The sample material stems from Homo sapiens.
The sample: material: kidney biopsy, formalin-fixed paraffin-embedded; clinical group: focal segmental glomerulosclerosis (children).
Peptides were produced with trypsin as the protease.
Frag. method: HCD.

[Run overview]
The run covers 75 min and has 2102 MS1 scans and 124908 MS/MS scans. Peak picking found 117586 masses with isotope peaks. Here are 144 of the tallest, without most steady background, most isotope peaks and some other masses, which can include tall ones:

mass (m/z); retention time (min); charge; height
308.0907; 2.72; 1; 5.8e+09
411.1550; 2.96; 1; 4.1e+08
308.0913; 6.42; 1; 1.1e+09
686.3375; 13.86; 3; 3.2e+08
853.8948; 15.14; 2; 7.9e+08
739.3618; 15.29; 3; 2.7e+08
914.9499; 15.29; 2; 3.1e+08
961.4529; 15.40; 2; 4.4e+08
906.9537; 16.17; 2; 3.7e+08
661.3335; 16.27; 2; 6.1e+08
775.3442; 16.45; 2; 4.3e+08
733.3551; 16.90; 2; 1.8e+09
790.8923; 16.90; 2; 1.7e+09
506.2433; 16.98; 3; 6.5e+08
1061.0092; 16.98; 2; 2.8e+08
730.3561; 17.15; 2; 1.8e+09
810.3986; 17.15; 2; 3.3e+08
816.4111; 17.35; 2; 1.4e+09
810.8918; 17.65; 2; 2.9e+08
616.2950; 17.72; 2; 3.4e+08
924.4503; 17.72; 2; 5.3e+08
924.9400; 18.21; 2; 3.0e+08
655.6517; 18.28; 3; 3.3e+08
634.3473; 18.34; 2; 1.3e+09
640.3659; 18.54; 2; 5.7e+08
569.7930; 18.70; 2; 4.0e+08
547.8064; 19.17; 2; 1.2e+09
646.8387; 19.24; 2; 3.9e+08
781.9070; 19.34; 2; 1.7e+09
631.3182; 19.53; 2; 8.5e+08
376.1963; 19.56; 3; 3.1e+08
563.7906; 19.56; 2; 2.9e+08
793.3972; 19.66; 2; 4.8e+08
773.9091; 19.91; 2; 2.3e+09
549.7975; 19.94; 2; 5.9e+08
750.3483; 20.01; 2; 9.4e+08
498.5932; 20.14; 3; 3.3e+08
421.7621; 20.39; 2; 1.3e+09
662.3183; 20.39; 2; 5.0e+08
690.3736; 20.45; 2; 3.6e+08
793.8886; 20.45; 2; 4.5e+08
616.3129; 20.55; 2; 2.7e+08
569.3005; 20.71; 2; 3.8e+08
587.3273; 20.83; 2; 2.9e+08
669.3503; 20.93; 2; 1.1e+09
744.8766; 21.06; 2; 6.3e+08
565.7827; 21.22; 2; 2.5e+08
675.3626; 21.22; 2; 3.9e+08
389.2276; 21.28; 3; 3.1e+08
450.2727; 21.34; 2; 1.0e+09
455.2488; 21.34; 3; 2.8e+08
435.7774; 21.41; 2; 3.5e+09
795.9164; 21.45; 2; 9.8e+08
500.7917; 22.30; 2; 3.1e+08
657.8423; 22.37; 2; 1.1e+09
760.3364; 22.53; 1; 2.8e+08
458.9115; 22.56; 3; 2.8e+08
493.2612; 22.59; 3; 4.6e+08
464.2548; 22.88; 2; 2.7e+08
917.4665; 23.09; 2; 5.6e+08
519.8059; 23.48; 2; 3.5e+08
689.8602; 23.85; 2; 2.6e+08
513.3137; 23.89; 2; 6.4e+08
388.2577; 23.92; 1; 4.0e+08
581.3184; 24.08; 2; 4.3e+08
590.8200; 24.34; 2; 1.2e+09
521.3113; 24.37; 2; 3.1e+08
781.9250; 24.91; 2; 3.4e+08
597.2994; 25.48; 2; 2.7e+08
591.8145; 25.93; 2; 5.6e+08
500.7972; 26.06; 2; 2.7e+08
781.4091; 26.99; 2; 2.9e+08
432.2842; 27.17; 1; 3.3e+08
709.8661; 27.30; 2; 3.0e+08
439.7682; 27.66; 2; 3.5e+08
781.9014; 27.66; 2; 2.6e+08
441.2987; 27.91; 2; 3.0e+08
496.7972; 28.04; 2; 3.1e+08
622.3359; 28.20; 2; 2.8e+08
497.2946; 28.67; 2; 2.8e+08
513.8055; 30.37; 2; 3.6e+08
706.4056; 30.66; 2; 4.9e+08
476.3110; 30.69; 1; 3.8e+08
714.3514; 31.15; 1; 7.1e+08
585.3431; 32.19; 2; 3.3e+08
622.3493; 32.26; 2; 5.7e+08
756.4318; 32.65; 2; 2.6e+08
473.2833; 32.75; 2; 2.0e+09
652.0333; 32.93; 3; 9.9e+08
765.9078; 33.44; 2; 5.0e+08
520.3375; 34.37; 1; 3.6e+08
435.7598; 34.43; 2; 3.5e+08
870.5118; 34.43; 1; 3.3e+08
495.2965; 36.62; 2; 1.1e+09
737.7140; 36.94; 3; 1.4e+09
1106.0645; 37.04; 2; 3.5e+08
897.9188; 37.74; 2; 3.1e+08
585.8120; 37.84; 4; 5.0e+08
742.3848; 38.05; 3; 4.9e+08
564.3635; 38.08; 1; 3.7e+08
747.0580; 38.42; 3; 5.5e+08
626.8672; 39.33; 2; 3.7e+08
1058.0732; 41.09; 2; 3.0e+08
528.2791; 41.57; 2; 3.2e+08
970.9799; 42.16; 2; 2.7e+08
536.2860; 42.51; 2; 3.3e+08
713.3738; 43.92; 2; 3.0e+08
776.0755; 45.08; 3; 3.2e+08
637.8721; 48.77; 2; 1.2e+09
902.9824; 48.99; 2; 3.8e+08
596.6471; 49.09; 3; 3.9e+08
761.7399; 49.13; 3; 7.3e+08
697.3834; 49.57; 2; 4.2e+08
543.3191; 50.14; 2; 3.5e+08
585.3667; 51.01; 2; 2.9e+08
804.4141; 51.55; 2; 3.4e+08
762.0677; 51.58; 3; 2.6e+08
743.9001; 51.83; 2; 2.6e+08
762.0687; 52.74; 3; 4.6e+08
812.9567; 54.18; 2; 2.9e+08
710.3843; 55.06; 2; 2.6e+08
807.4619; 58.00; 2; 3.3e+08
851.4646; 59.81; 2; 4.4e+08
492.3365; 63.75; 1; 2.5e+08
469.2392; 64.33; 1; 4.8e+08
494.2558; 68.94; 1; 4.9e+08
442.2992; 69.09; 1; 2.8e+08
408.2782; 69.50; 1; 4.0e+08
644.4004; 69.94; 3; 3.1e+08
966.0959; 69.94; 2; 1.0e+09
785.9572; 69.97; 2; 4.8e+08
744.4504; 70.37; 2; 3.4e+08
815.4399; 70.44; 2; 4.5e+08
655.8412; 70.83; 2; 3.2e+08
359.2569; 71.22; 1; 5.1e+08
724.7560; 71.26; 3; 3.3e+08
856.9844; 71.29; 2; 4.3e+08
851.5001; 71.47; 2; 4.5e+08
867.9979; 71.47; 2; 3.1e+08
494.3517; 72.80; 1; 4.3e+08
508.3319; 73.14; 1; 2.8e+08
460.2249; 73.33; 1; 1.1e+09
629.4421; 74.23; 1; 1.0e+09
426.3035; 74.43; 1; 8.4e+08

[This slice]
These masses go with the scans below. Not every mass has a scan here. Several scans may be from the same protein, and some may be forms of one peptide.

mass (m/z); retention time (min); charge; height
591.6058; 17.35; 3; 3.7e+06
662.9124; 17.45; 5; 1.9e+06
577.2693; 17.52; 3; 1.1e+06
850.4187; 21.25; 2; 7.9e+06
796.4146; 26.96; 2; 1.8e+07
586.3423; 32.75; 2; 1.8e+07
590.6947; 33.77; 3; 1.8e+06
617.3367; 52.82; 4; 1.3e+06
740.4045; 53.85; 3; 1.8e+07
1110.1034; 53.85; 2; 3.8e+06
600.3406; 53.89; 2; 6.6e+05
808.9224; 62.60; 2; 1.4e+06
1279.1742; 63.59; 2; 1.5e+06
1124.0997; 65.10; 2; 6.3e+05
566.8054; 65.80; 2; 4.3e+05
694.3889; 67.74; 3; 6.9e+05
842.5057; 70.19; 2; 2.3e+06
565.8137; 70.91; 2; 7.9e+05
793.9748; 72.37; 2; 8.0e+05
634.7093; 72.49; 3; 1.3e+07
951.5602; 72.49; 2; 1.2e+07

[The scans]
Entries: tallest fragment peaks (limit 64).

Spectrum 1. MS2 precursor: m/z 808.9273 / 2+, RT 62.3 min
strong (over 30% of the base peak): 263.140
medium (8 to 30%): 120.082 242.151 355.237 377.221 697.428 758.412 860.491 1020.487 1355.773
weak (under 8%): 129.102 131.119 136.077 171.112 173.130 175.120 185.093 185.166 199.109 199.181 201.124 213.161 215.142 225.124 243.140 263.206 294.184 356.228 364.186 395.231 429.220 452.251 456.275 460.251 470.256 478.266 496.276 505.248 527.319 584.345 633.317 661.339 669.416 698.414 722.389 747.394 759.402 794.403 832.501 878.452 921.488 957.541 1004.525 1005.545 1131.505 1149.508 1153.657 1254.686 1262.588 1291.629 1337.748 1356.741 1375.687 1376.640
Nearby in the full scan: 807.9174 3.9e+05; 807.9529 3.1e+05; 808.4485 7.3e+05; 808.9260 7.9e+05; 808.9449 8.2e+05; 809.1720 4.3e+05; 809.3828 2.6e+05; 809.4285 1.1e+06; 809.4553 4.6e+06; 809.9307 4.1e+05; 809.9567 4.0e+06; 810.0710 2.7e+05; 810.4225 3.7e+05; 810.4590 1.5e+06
Labelled peaks:
mz,ion
242.15,b2
1020.49,y8
120.08,Imm-F
355.24,b3
129.10,y1-H2O
661.34,y5
1262.59,y10
1375.69,y11
1149.51,y9
505.25,y4
1131.51,y9-H2O
225.12,b2-NH3
Candidate: LQLLEPFDK(+27.99)WDGK [0.80]; or LQLLEPFDKWDGK(+27.99) [0.10]

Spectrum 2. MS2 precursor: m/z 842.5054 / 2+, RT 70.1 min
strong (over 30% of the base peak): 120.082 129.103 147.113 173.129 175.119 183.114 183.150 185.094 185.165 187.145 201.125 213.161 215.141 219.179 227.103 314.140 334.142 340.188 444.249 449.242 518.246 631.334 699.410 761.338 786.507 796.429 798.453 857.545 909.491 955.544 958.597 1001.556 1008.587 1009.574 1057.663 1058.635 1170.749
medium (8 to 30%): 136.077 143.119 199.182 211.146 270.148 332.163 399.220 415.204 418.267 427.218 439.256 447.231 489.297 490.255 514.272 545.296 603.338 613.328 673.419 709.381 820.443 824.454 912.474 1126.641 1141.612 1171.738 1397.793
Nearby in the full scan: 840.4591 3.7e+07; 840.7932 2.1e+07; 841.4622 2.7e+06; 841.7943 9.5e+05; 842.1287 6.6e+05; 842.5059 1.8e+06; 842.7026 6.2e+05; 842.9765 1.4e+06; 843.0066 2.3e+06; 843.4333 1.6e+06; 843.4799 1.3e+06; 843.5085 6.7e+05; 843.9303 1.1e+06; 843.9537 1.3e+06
Labelled peaks:
mz,ion
958.60,y10
1057.66,y11
340.19,PEI internal
201.13,b2
173.13,a2
147.11,y1
1170.75,y12
129.10,y1-H2O
183.11,b2-H2O
786.51,y8
857.55,y9
673.42,y7
489.30,y5
439.26,PEIV internal
418.27,y4
427.22,SPEI internal
270.15,b3-H2O
Candidate: VTSPEIVTALAIAGTLK [0.99]

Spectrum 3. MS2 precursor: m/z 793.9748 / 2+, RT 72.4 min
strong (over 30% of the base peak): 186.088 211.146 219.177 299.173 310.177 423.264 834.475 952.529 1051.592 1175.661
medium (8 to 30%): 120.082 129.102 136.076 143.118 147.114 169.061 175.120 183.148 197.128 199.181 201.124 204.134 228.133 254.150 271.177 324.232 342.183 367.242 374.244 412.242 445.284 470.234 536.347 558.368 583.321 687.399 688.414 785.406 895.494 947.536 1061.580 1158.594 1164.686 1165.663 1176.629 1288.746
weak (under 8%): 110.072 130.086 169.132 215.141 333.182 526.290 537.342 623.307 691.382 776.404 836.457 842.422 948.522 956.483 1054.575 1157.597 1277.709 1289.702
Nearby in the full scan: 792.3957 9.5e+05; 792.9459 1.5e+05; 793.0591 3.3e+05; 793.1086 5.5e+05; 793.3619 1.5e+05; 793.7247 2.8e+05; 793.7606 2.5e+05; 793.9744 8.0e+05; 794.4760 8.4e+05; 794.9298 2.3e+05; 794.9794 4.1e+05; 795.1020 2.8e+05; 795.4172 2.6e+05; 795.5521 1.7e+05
Labelled peaks:
mz,ion
952.53,y9
1051.59,y10
310.18,b3
423.26,b4
470.23,y4
324.23,LPL internal
1164.69,y11
536.35,b5
147.11,y1
129.10,y1-H2O
583.32,y5
228.13,VGA internal
895.49,y8
130.09,y1-NH3
110.07,Imm-H
526.29,y10 2+
333.18,y3
Candidate: (+27.99)-ALPLIVGAQLIHADK [0.85]

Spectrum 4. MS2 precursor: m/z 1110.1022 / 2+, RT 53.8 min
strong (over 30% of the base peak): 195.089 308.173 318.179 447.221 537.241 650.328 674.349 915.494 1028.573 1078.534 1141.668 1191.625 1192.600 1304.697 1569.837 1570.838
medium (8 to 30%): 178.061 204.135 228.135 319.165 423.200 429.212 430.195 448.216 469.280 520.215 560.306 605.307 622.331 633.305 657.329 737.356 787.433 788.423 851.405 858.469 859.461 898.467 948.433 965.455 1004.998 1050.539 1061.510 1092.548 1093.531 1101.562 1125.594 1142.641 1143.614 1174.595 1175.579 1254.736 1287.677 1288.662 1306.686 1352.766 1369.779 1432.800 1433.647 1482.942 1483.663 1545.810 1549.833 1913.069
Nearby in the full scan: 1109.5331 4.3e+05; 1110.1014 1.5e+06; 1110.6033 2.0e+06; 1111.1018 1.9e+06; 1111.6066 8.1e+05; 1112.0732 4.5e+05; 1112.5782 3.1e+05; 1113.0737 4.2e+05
Labelled peaks:
mz,ion
915.49,y9
195.09,b2
650.33,b6
1304.70,b12
674.35,y6
1191.63,b11
1028.57,y10
1078.53,b10
447.22,y4
537.24,b5
308.17,b3
318.18,y3
1141.67,y11
423.20,b4
622.33,a6
787.43,y7
965.46,b9
1061.51,b10-NH3
1287.68,b12-NH3
560.31,y5
1174.60,b11-NH3
204.14,y2
429.21,y4-H2O
898.47,y9-NH3
858.47,y8
633.31,b6-NH3
737.36,b7
1254.74,y12
520.22,b5-NH3
430.20,y4-NH3
657.33,y6-NH3
851.41,b8
228.14,NI internal
1050.54,a10
948.43,b9-NH3
Candidate: GHLDNISNNLLIGAINIENGK [0.99]

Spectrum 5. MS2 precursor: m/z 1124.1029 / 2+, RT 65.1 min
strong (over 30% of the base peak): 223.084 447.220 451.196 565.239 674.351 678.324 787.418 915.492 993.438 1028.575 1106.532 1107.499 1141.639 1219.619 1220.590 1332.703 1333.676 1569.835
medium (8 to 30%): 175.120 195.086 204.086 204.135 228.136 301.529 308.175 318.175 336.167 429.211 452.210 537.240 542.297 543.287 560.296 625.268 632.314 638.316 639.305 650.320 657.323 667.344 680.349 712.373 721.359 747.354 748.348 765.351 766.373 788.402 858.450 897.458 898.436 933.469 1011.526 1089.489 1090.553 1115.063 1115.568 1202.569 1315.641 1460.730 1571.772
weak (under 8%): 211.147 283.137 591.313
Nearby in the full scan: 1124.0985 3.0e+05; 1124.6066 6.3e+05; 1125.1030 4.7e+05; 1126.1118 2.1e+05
Relative to scan 4, the neutral mass is about 28.00 Da heavier. Shared peaks include that scan's y2, y3, y4, y5, y6, y7, y9 and y10. Moved by the same mass: scan 4's b2 to 223.08, b3 to 336.17, b4 to 451.20, b5 to 565.24, b6 to 678.32.
Labelled peaks:
mz,ion
915.49,y9
678.32,b6
565.24,b5
223.08,b2
1106.53,b10
1219.62,b11
674.35,y6
1028.58,y10
1569.84,y15
447.22,y4
451.20,b4
1332.70,b12
993.44,b9
1141.64,y11
787.42,y7
318.18,y3
336.17,b3
1115.57,p-NH3 2+
1202.57,b11-NH3
1089.49,b10-NH3
429.21,y4-H2O
228.14,NI internal
1460.73,b14
560.30,y5
1315.64,b12-NH3
765.35,b7
657.32,y6-NH3
1115.06,p-H2O 2+
204.14,y2
747.35,b7-H2O
308.18,a3
195.09,a2
537.24,a5
543.29,y5-NH3
542.30,y5-H2O
Candidate: (+27.99)-GHLDNISNNLLIGAINIENGK [0.75]

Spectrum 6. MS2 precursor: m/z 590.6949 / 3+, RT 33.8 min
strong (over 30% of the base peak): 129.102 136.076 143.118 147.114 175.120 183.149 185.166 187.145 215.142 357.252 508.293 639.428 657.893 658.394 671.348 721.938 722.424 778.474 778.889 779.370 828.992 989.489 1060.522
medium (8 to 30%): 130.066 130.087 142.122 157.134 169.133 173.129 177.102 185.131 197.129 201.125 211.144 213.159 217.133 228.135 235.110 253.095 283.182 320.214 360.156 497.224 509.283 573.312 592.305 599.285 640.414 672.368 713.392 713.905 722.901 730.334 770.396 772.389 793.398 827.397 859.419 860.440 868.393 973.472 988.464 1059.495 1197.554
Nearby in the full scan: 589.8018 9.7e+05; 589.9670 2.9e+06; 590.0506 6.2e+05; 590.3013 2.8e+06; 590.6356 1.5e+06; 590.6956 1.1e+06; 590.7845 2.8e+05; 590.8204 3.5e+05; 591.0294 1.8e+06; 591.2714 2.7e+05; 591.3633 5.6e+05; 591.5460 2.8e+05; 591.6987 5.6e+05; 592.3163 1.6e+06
Labelled peaks:
mz,ion
357.25,y3
129.10,y1-H2O
187.15,a2
778.47,y14 2+
639.43,y6
147.11,y1
215.14,b2
828.99,y15 2+
721.94,y13 2+
658.39,y12 2+ M+1
657.89,y12 2+
197.13,b2-H2O
130.09,y1-NH3
320.21,y6 2+
Candidate: LTIQGLK(+14.02)DFTPGKPLK [0.30]; or LTIQGLKD(+14.02)FTPGKPLK [0.10]

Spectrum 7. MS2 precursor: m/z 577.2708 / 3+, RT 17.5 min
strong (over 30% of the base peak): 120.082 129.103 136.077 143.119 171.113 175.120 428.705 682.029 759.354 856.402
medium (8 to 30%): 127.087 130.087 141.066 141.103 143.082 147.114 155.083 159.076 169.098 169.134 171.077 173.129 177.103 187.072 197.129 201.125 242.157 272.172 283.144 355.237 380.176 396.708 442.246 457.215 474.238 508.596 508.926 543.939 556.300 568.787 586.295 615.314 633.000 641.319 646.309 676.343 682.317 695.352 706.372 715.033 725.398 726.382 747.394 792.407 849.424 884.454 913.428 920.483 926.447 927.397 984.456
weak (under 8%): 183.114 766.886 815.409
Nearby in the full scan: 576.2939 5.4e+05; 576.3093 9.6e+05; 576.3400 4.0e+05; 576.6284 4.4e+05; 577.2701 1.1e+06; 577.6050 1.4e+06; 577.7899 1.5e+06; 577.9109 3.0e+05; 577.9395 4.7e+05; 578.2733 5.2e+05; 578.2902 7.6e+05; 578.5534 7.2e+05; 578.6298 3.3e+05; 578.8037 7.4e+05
Labelled peaks: no ion series assigned
Candidate: no confident match

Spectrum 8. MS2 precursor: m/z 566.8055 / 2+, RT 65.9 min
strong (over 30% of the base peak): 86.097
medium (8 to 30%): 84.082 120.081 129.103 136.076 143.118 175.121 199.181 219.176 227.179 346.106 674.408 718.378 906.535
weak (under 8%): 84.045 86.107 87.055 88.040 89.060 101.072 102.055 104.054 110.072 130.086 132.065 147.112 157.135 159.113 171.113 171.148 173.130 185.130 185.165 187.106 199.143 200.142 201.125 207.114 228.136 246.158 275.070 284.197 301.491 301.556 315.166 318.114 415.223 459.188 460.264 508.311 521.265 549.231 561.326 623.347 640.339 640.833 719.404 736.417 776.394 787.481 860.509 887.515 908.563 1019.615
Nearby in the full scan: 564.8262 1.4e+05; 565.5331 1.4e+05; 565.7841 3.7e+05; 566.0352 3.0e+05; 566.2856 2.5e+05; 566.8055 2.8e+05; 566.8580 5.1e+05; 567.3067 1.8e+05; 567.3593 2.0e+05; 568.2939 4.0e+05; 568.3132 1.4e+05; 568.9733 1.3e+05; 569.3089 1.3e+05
Labelled peaks:
mz,ion
86.10,Imm-L/I
346.11,b3
129.10,y1-H2O
674.41,y6
84.08,Imm-K-NH3
275.07,b2
147.11,y1
88.04,Imm-D
84.05,Imm-E-H2O
102.06,Imm-E
561.33,y5
104.05,Imm-M
787.48,y7
130.09,y1-NH3
459.19,b4
318.11,a3
Candidate: (+27.99)-MDAILTEAIK [0.60]

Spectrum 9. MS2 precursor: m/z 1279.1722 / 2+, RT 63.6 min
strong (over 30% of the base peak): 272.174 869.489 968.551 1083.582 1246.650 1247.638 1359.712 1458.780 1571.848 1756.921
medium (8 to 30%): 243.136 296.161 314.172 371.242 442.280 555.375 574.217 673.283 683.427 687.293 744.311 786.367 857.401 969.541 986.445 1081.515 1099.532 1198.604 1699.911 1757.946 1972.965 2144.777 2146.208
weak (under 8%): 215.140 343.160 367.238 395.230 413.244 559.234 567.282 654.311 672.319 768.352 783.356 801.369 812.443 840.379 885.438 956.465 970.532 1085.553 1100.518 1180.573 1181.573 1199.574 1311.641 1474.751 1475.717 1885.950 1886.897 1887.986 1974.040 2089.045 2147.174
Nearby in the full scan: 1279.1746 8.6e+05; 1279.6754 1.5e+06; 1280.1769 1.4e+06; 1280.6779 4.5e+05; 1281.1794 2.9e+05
Labelled peaks:
mz,ion
272.17,y2
1246.65,y11
1458.78,y13
1359.71,y12
1083.58,y10
869.49,y8
968.55,y9
314.17,b3
442.28,y4
371.24,y3
1099.53,b11
986.45,b10
683.43,y6
1081.52,b11-H2O
1198.60,b12
296.16,b3-H2O
243.14,b2
840.38,b9-H2O
413.24,b4
215.14,a2
343.16,AVGD internal
395.23,b4-H2O
654.31,b7-H2O
567.28,b6-H2O
1474.75,b14
1181.57,b12-NH3
1180.57,b12-H2O
801.37,b8
672.32,b7
783.36,b8-H2O
Candidate: EIAVGDSEGQIVIYDVGEQIAVPR [0.99]

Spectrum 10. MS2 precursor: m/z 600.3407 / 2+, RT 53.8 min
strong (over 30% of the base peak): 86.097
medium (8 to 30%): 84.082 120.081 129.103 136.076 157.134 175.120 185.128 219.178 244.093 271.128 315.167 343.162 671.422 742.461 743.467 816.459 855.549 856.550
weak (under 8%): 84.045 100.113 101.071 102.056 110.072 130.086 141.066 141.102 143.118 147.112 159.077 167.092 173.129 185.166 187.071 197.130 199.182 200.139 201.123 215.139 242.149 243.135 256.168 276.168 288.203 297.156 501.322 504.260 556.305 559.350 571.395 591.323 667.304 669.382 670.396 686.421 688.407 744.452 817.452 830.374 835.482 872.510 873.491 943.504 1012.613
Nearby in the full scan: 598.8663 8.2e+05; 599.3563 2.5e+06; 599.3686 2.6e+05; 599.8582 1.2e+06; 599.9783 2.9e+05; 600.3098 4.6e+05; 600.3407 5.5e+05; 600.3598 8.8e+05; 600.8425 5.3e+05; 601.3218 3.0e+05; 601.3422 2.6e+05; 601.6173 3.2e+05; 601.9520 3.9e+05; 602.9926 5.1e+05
Labelled peaks:
mz,ion
86.10,Imm-L/I
175.12,y1
816.46,y7
271.13,b2
688.41,y6
84.05,Imm-E-H2O
102.06,Imm-E
559.35,y5
101.07,Imm-Q
670.40,y6-H2O
288.20,y2
243.14,a2
591.32,p-H2O 2+
Candidate: (+27.99)-ELLQESALIR [0.70]

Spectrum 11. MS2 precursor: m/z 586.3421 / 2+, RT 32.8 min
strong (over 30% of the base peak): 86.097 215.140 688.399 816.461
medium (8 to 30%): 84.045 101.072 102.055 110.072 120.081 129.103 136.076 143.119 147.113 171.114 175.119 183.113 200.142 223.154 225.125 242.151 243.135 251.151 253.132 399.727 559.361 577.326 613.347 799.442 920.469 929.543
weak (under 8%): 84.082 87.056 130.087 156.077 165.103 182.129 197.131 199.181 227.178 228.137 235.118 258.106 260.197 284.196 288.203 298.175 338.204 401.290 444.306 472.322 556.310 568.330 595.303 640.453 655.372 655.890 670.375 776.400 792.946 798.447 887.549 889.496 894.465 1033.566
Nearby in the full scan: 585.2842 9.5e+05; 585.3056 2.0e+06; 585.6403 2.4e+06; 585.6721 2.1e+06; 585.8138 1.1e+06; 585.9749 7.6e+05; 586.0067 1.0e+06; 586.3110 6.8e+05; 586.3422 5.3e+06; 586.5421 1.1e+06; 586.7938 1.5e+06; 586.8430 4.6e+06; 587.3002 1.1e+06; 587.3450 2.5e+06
Labelled peaks:
mz,ion
86.10,Imm-L/I
816.46,y7
215.14,a2
688.40,y6
559.36,y5
243.14,b2
929.54,y8
175.12,y1
84.05,Imm-E-H2O
799.44,y7-NH3
102.06,a1
399.73,y7-H2O 2+
101.07,Imm-Q
577.33,p-H2O 2+
242.15,LQ internal
225.13,b2-H2O
288.20,y2
401.29,y3
199.18,LL-CO internal
472.32,y4
338.20,b3-H2O
595.30,b5-H2O
798.45,y7-H2O
258.11,QE internal
670.38,y6-H2O
227.18,LL internal
Candidate: ELLQESALIR [0.99]

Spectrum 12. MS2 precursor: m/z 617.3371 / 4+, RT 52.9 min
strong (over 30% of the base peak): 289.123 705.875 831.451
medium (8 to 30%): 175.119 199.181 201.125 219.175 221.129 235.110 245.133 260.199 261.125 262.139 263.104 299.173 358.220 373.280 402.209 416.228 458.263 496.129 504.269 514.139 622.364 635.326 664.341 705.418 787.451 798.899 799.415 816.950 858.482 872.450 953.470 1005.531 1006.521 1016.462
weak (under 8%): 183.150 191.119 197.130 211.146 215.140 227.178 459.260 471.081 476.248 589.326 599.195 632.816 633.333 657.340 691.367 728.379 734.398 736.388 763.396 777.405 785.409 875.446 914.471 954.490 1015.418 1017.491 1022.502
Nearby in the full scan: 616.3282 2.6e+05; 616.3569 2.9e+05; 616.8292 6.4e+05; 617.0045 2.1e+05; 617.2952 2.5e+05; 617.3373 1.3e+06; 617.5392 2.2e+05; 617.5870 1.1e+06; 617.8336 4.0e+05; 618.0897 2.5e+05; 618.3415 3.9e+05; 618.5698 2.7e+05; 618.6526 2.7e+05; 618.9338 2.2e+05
Labelled peaks:
mz,ion
705.88,y12 2+
458.26,y4
299.17,b3
262.14,y2
872.45,y15 2+
798.90,y14 2+
705.42,b7-H2O
763.40,y13 2+
657.34,y11 2+
691.37,y6-NH3
Candidate: QGLLPLTFADPADYNK(+14.02)IHPVDK [0.30]; or QGLLPLTFADPAD(+14.02)YNKIHPVDK [0.05]

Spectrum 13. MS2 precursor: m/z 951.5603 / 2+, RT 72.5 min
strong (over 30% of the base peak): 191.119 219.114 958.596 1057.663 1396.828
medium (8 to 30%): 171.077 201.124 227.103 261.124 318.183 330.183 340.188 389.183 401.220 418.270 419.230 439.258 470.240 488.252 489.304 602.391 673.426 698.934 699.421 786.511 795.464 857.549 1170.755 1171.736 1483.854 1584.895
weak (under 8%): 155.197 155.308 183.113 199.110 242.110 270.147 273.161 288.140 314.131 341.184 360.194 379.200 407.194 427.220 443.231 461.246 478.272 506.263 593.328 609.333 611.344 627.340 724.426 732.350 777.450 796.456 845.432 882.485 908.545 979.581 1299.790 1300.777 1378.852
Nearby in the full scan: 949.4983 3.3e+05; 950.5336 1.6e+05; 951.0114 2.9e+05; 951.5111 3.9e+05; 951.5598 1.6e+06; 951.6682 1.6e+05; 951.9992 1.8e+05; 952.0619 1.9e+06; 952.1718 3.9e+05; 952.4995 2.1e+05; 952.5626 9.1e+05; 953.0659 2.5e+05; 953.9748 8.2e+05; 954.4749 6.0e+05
Compared with scan 2, this peptide measures about 218.11 Da heavier. Recurring here: that scan's y4, y5, y7, y8, y9, y10, y11 and y12. Shifted by that mass: that scan's b2 to 419.23 (b4 here).
Labelled peaks:
mz,ion
1396.83,y14
219.11,b2
958.60,y10
1057.66,y11
191.12,a2
318.18,b3
488.25,b5-H2O
340.19,PEI internal
673.43,y7
227.10,PE internal
489.30,y5
786.51,y8
857.55,y9
1170.76,y12
401.22,b4-H2O
602.39,y6
201.12,VT internal
419.23,b4
439.26,PEIV internal
418.27,y4
698.93,y14 2+
1299.79,y13
506.26,b5
611.34,PEIVTA internal
1378.85,y14-H2O
427.22,SPEI internal
183.11,VT-H2O internal
732.35,b7
845.43,b8
199.11,PE-CO internal
Candidate: AFVTSPEIVTALAIAGTLK [0.99]

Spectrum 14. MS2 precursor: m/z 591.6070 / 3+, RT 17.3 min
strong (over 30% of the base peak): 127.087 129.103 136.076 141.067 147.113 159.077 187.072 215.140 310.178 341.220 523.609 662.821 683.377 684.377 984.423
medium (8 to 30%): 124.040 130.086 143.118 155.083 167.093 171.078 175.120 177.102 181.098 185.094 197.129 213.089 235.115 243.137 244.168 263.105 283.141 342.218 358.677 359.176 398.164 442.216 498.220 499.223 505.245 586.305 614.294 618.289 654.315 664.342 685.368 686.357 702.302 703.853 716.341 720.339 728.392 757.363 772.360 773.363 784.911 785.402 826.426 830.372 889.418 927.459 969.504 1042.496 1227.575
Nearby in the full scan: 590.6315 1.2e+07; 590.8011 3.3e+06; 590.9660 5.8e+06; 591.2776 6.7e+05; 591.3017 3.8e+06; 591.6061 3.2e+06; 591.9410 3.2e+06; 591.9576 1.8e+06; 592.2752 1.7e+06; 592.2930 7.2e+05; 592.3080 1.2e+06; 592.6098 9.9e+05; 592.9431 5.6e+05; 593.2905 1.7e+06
Labelled peaks:
mz,ion
662.82,y11 2+
341.22,y3
159.08,a2
136.08,Imm-Y
129.10,y1-H2O
187.07,b2
147.11,y1
654.32,y11-NH3 2+
927.46,y7
130.09,y1-NH3
244.17,y2
614.29,y10 2+
1042.50,y8
283.14,PGQ internal
826.43,y6
720.34,y12 2+
1227.58,y10
Candidate: GEFDPGQDTYQH(+57.02)PPK [0.70]

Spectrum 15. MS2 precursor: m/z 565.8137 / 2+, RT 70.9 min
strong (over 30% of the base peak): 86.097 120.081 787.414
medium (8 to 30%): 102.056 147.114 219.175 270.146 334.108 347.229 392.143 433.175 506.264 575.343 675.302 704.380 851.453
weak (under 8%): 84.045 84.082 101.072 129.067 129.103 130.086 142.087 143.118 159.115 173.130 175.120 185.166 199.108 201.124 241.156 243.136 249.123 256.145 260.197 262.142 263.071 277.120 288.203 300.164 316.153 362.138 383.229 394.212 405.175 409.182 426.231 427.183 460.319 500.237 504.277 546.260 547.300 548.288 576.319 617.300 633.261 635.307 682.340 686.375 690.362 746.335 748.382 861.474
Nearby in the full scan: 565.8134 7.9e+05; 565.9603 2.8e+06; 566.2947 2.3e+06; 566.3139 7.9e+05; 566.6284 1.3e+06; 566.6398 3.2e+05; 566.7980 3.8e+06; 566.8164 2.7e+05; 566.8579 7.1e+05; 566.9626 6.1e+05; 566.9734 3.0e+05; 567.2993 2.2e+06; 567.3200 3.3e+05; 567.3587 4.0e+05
Labelled peaks:
mz,ion
120.08,Imm-F
86.10,Imm-L/I
270.15,b2
506.26,y4
147.11,y1
102.06,Imm-E
129.10,y1-H2O
84.08,Imm-K-NH3
84.05,Imm-E-H2O
617.30,y5-H2O
383.23,b3
130.09,y1-NH3
101.07,Imm-Q
142.09,b1
635.31,y5
861.47,y7
262.14,y2
243.14,LE internal
Candidate: (+27.99)-LQLLEPFDK [0.75]

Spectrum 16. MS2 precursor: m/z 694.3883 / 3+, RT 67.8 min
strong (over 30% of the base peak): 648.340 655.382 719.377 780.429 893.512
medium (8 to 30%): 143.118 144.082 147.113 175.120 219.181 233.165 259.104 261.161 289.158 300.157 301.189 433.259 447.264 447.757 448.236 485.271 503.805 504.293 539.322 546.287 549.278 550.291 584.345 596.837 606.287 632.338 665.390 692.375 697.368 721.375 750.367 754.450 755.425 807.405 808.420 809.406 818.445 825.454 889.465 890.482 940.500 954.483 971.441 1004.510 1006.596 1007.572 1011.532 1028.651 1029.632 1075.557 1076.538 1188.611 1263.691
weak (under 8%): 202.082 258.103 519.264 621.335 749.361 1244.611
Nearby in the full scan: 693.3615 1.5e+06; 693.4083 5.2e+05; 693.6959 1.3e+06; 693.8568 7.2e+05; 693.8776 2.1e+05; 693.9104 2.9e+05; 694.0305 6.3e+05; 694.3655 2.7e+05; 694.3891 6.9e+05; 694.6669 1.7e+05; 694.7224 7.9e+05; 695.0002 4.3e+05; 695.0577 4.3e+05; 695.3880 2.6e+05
Labelled peaks: no ion series assigned
Candidate: no peptide assigned

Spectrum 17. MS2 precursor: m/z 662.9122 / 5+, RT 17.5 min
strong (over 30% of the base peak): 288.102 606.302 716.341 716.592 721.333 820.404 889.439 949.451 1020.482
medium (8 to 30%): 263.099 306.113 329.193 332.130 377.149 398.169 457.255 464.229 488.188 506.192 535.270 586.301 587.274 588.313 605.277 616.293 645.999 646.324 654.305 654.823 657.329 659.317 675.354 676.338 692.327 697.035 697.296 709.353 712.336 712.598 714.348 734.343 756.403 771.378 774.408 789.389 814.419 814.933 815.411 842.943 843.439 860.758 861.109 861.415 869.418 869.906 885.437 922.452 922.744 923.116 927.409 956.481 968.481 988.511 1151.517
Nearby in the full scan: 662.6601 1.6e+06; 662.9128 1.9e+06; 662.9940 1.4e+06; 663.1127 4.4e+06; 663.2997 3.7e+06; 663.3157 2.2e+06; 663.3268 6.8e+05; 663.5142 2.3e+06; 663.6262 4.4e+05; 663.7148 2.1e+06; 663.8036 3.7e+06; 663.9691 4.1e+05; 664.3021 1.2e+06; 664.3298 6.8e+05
Labelled peaks:
mz,ion
889.44,y8
657.33,y6-H2O
675.35,y6
588.31,y5
988.51,y9
646.00,y18 3+
968.48,y18 2+
756.40,y7-H2O
922.45,y25 3+
774.41,y7
659.32,p-H2O 5+
860.76,y23 3+
734.34,y14-NH3 2+
Candidate: GEFDPGQDTYQHPPK(+14.02)DSSGQHVDVSPTSQR [0.25]; or GEFDPGQDTYQHPPKD(+14.02)SSGQHVDVSPTSQR [0.05]

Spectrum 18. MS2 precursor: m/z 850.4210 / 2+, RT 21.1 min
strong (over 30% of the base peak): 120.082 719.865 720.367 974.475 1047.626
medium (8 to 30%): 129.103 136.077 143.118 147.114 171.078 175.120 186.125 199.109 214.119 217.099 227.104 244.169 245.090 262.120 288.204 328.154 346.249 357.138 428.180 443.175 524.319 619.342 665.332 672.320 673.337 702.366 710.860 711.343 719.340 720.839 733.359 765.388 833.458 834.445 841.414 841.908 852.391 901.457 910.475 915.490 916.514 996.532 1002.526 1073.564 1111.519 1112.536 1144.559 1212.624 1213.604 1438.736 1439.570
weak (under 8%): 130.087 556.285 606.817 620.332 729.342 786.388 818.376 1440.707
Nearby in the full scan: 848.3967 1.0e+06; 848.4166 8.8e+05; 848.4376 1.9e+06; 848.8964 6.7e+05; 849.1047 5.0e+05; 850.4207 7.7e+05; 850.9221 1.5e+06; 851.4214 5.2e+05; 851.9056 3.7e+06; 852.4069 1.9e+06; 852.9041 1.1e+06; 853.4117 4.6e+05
Labelled peaks:
mz,ion
720.37,y13 2+ M+1
719.87,y13 2+
120.08,Imm-F
1438.74,y13
262.12,b2
833.46,y8
1212.62,y11
996.53,y9
711.34,y13-NH3 2+
841.91,p-NH3 2+
346.25,y3
619.34,y6
129.10,y1-H2O
710.86,y13-H2O 2+
147.11,y1
328.15,PET internal
841.41,p-H2O 2+
136.08,Imm-Y
245.09,b2-NH3
702.37,y7-H2O
556.29,y10 2+
130.09,y1-NH3
606.82,y11 2+
Candidate: FNPETDYLTGTDGK(+14.02)K [0.85]

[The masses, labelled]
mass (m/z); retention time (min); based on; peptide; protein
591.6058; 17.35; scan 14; GEFDPGQDTYQH(+57.02)PPK (uncertain); ACO2, if the peptide is right
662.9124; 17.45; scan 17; GEFDPGQDTYQHPPK(+14.02)DSSGQHVDVSPTSQR (only a guess); ACO2, if the peptide is right
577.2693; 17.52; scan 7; unknown; -
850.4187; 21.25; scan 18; FNPETDYLTGTDGK(+14.02)K; ACO2
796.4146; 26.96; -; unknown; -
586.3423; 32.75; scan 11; ELLQESALIR; TRAP1
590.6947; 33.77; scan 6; LTIQGLK(+14.02)DFTPGKPLK (only a guess); ACO2, if the peptide is right
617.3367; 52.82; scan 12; QGLLPLTFADPADYNK(+14.02)IHPVDK (only a guess); ACO2, if the peptide is right
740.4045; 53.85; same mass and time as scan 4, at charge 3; GHLDNISNNLLIGAINIENGK; ACO2
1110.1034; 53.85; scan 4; GHLDNISNNLLIGAINIENGK; ACO2
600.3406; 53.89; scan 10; (+27.99)-ELLQESALIR (uncertain); TRAP1, if the peptide is right
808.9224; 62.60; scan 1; LQLLEPFDK(+27.99)WDGK (site uncertain); ACO2
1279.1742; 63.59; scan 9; EIAVGDSEGQIVIYDVGEQIAVPR; DYNC1I2
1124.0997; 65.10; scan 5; (+27.99)-GHLDNISNNLLIGAINIENGK (uncertain); ACO2, if the peptide is right
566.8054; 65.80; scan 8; (+27.99)-MDAILTEAIK (uncertain); HP1BP3, if the peptide is right
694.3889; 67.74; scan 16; unknown; -
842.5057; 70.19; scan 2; VTSPEIVTALAIAGTLK; ACO2
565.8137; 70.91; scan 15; (+27.99)-LQLLEPFDK (uncertain); ACO2, if the peptide is right
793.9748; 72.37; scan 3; (+27.99)-ALPLIVGAQLIHADK; HP1BP3
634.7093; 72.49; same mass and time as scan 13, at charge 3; AFVTSPEIVTALAIAGTLK; ACO2
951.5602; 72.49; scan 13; AFVTSPEIVTALAIAGTLK; ACO2

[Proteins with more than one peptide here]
- Scans 1, 2, 4, 13 and 18: 5 peptides of Aconitate hydratase, mitochondrial (ACO2, Q99798). These scans cover residues 488-521, 565-577 and 608-628 of its 780 residues. Scans 5, 6, 12, 14, 15 and 17 may belong here too.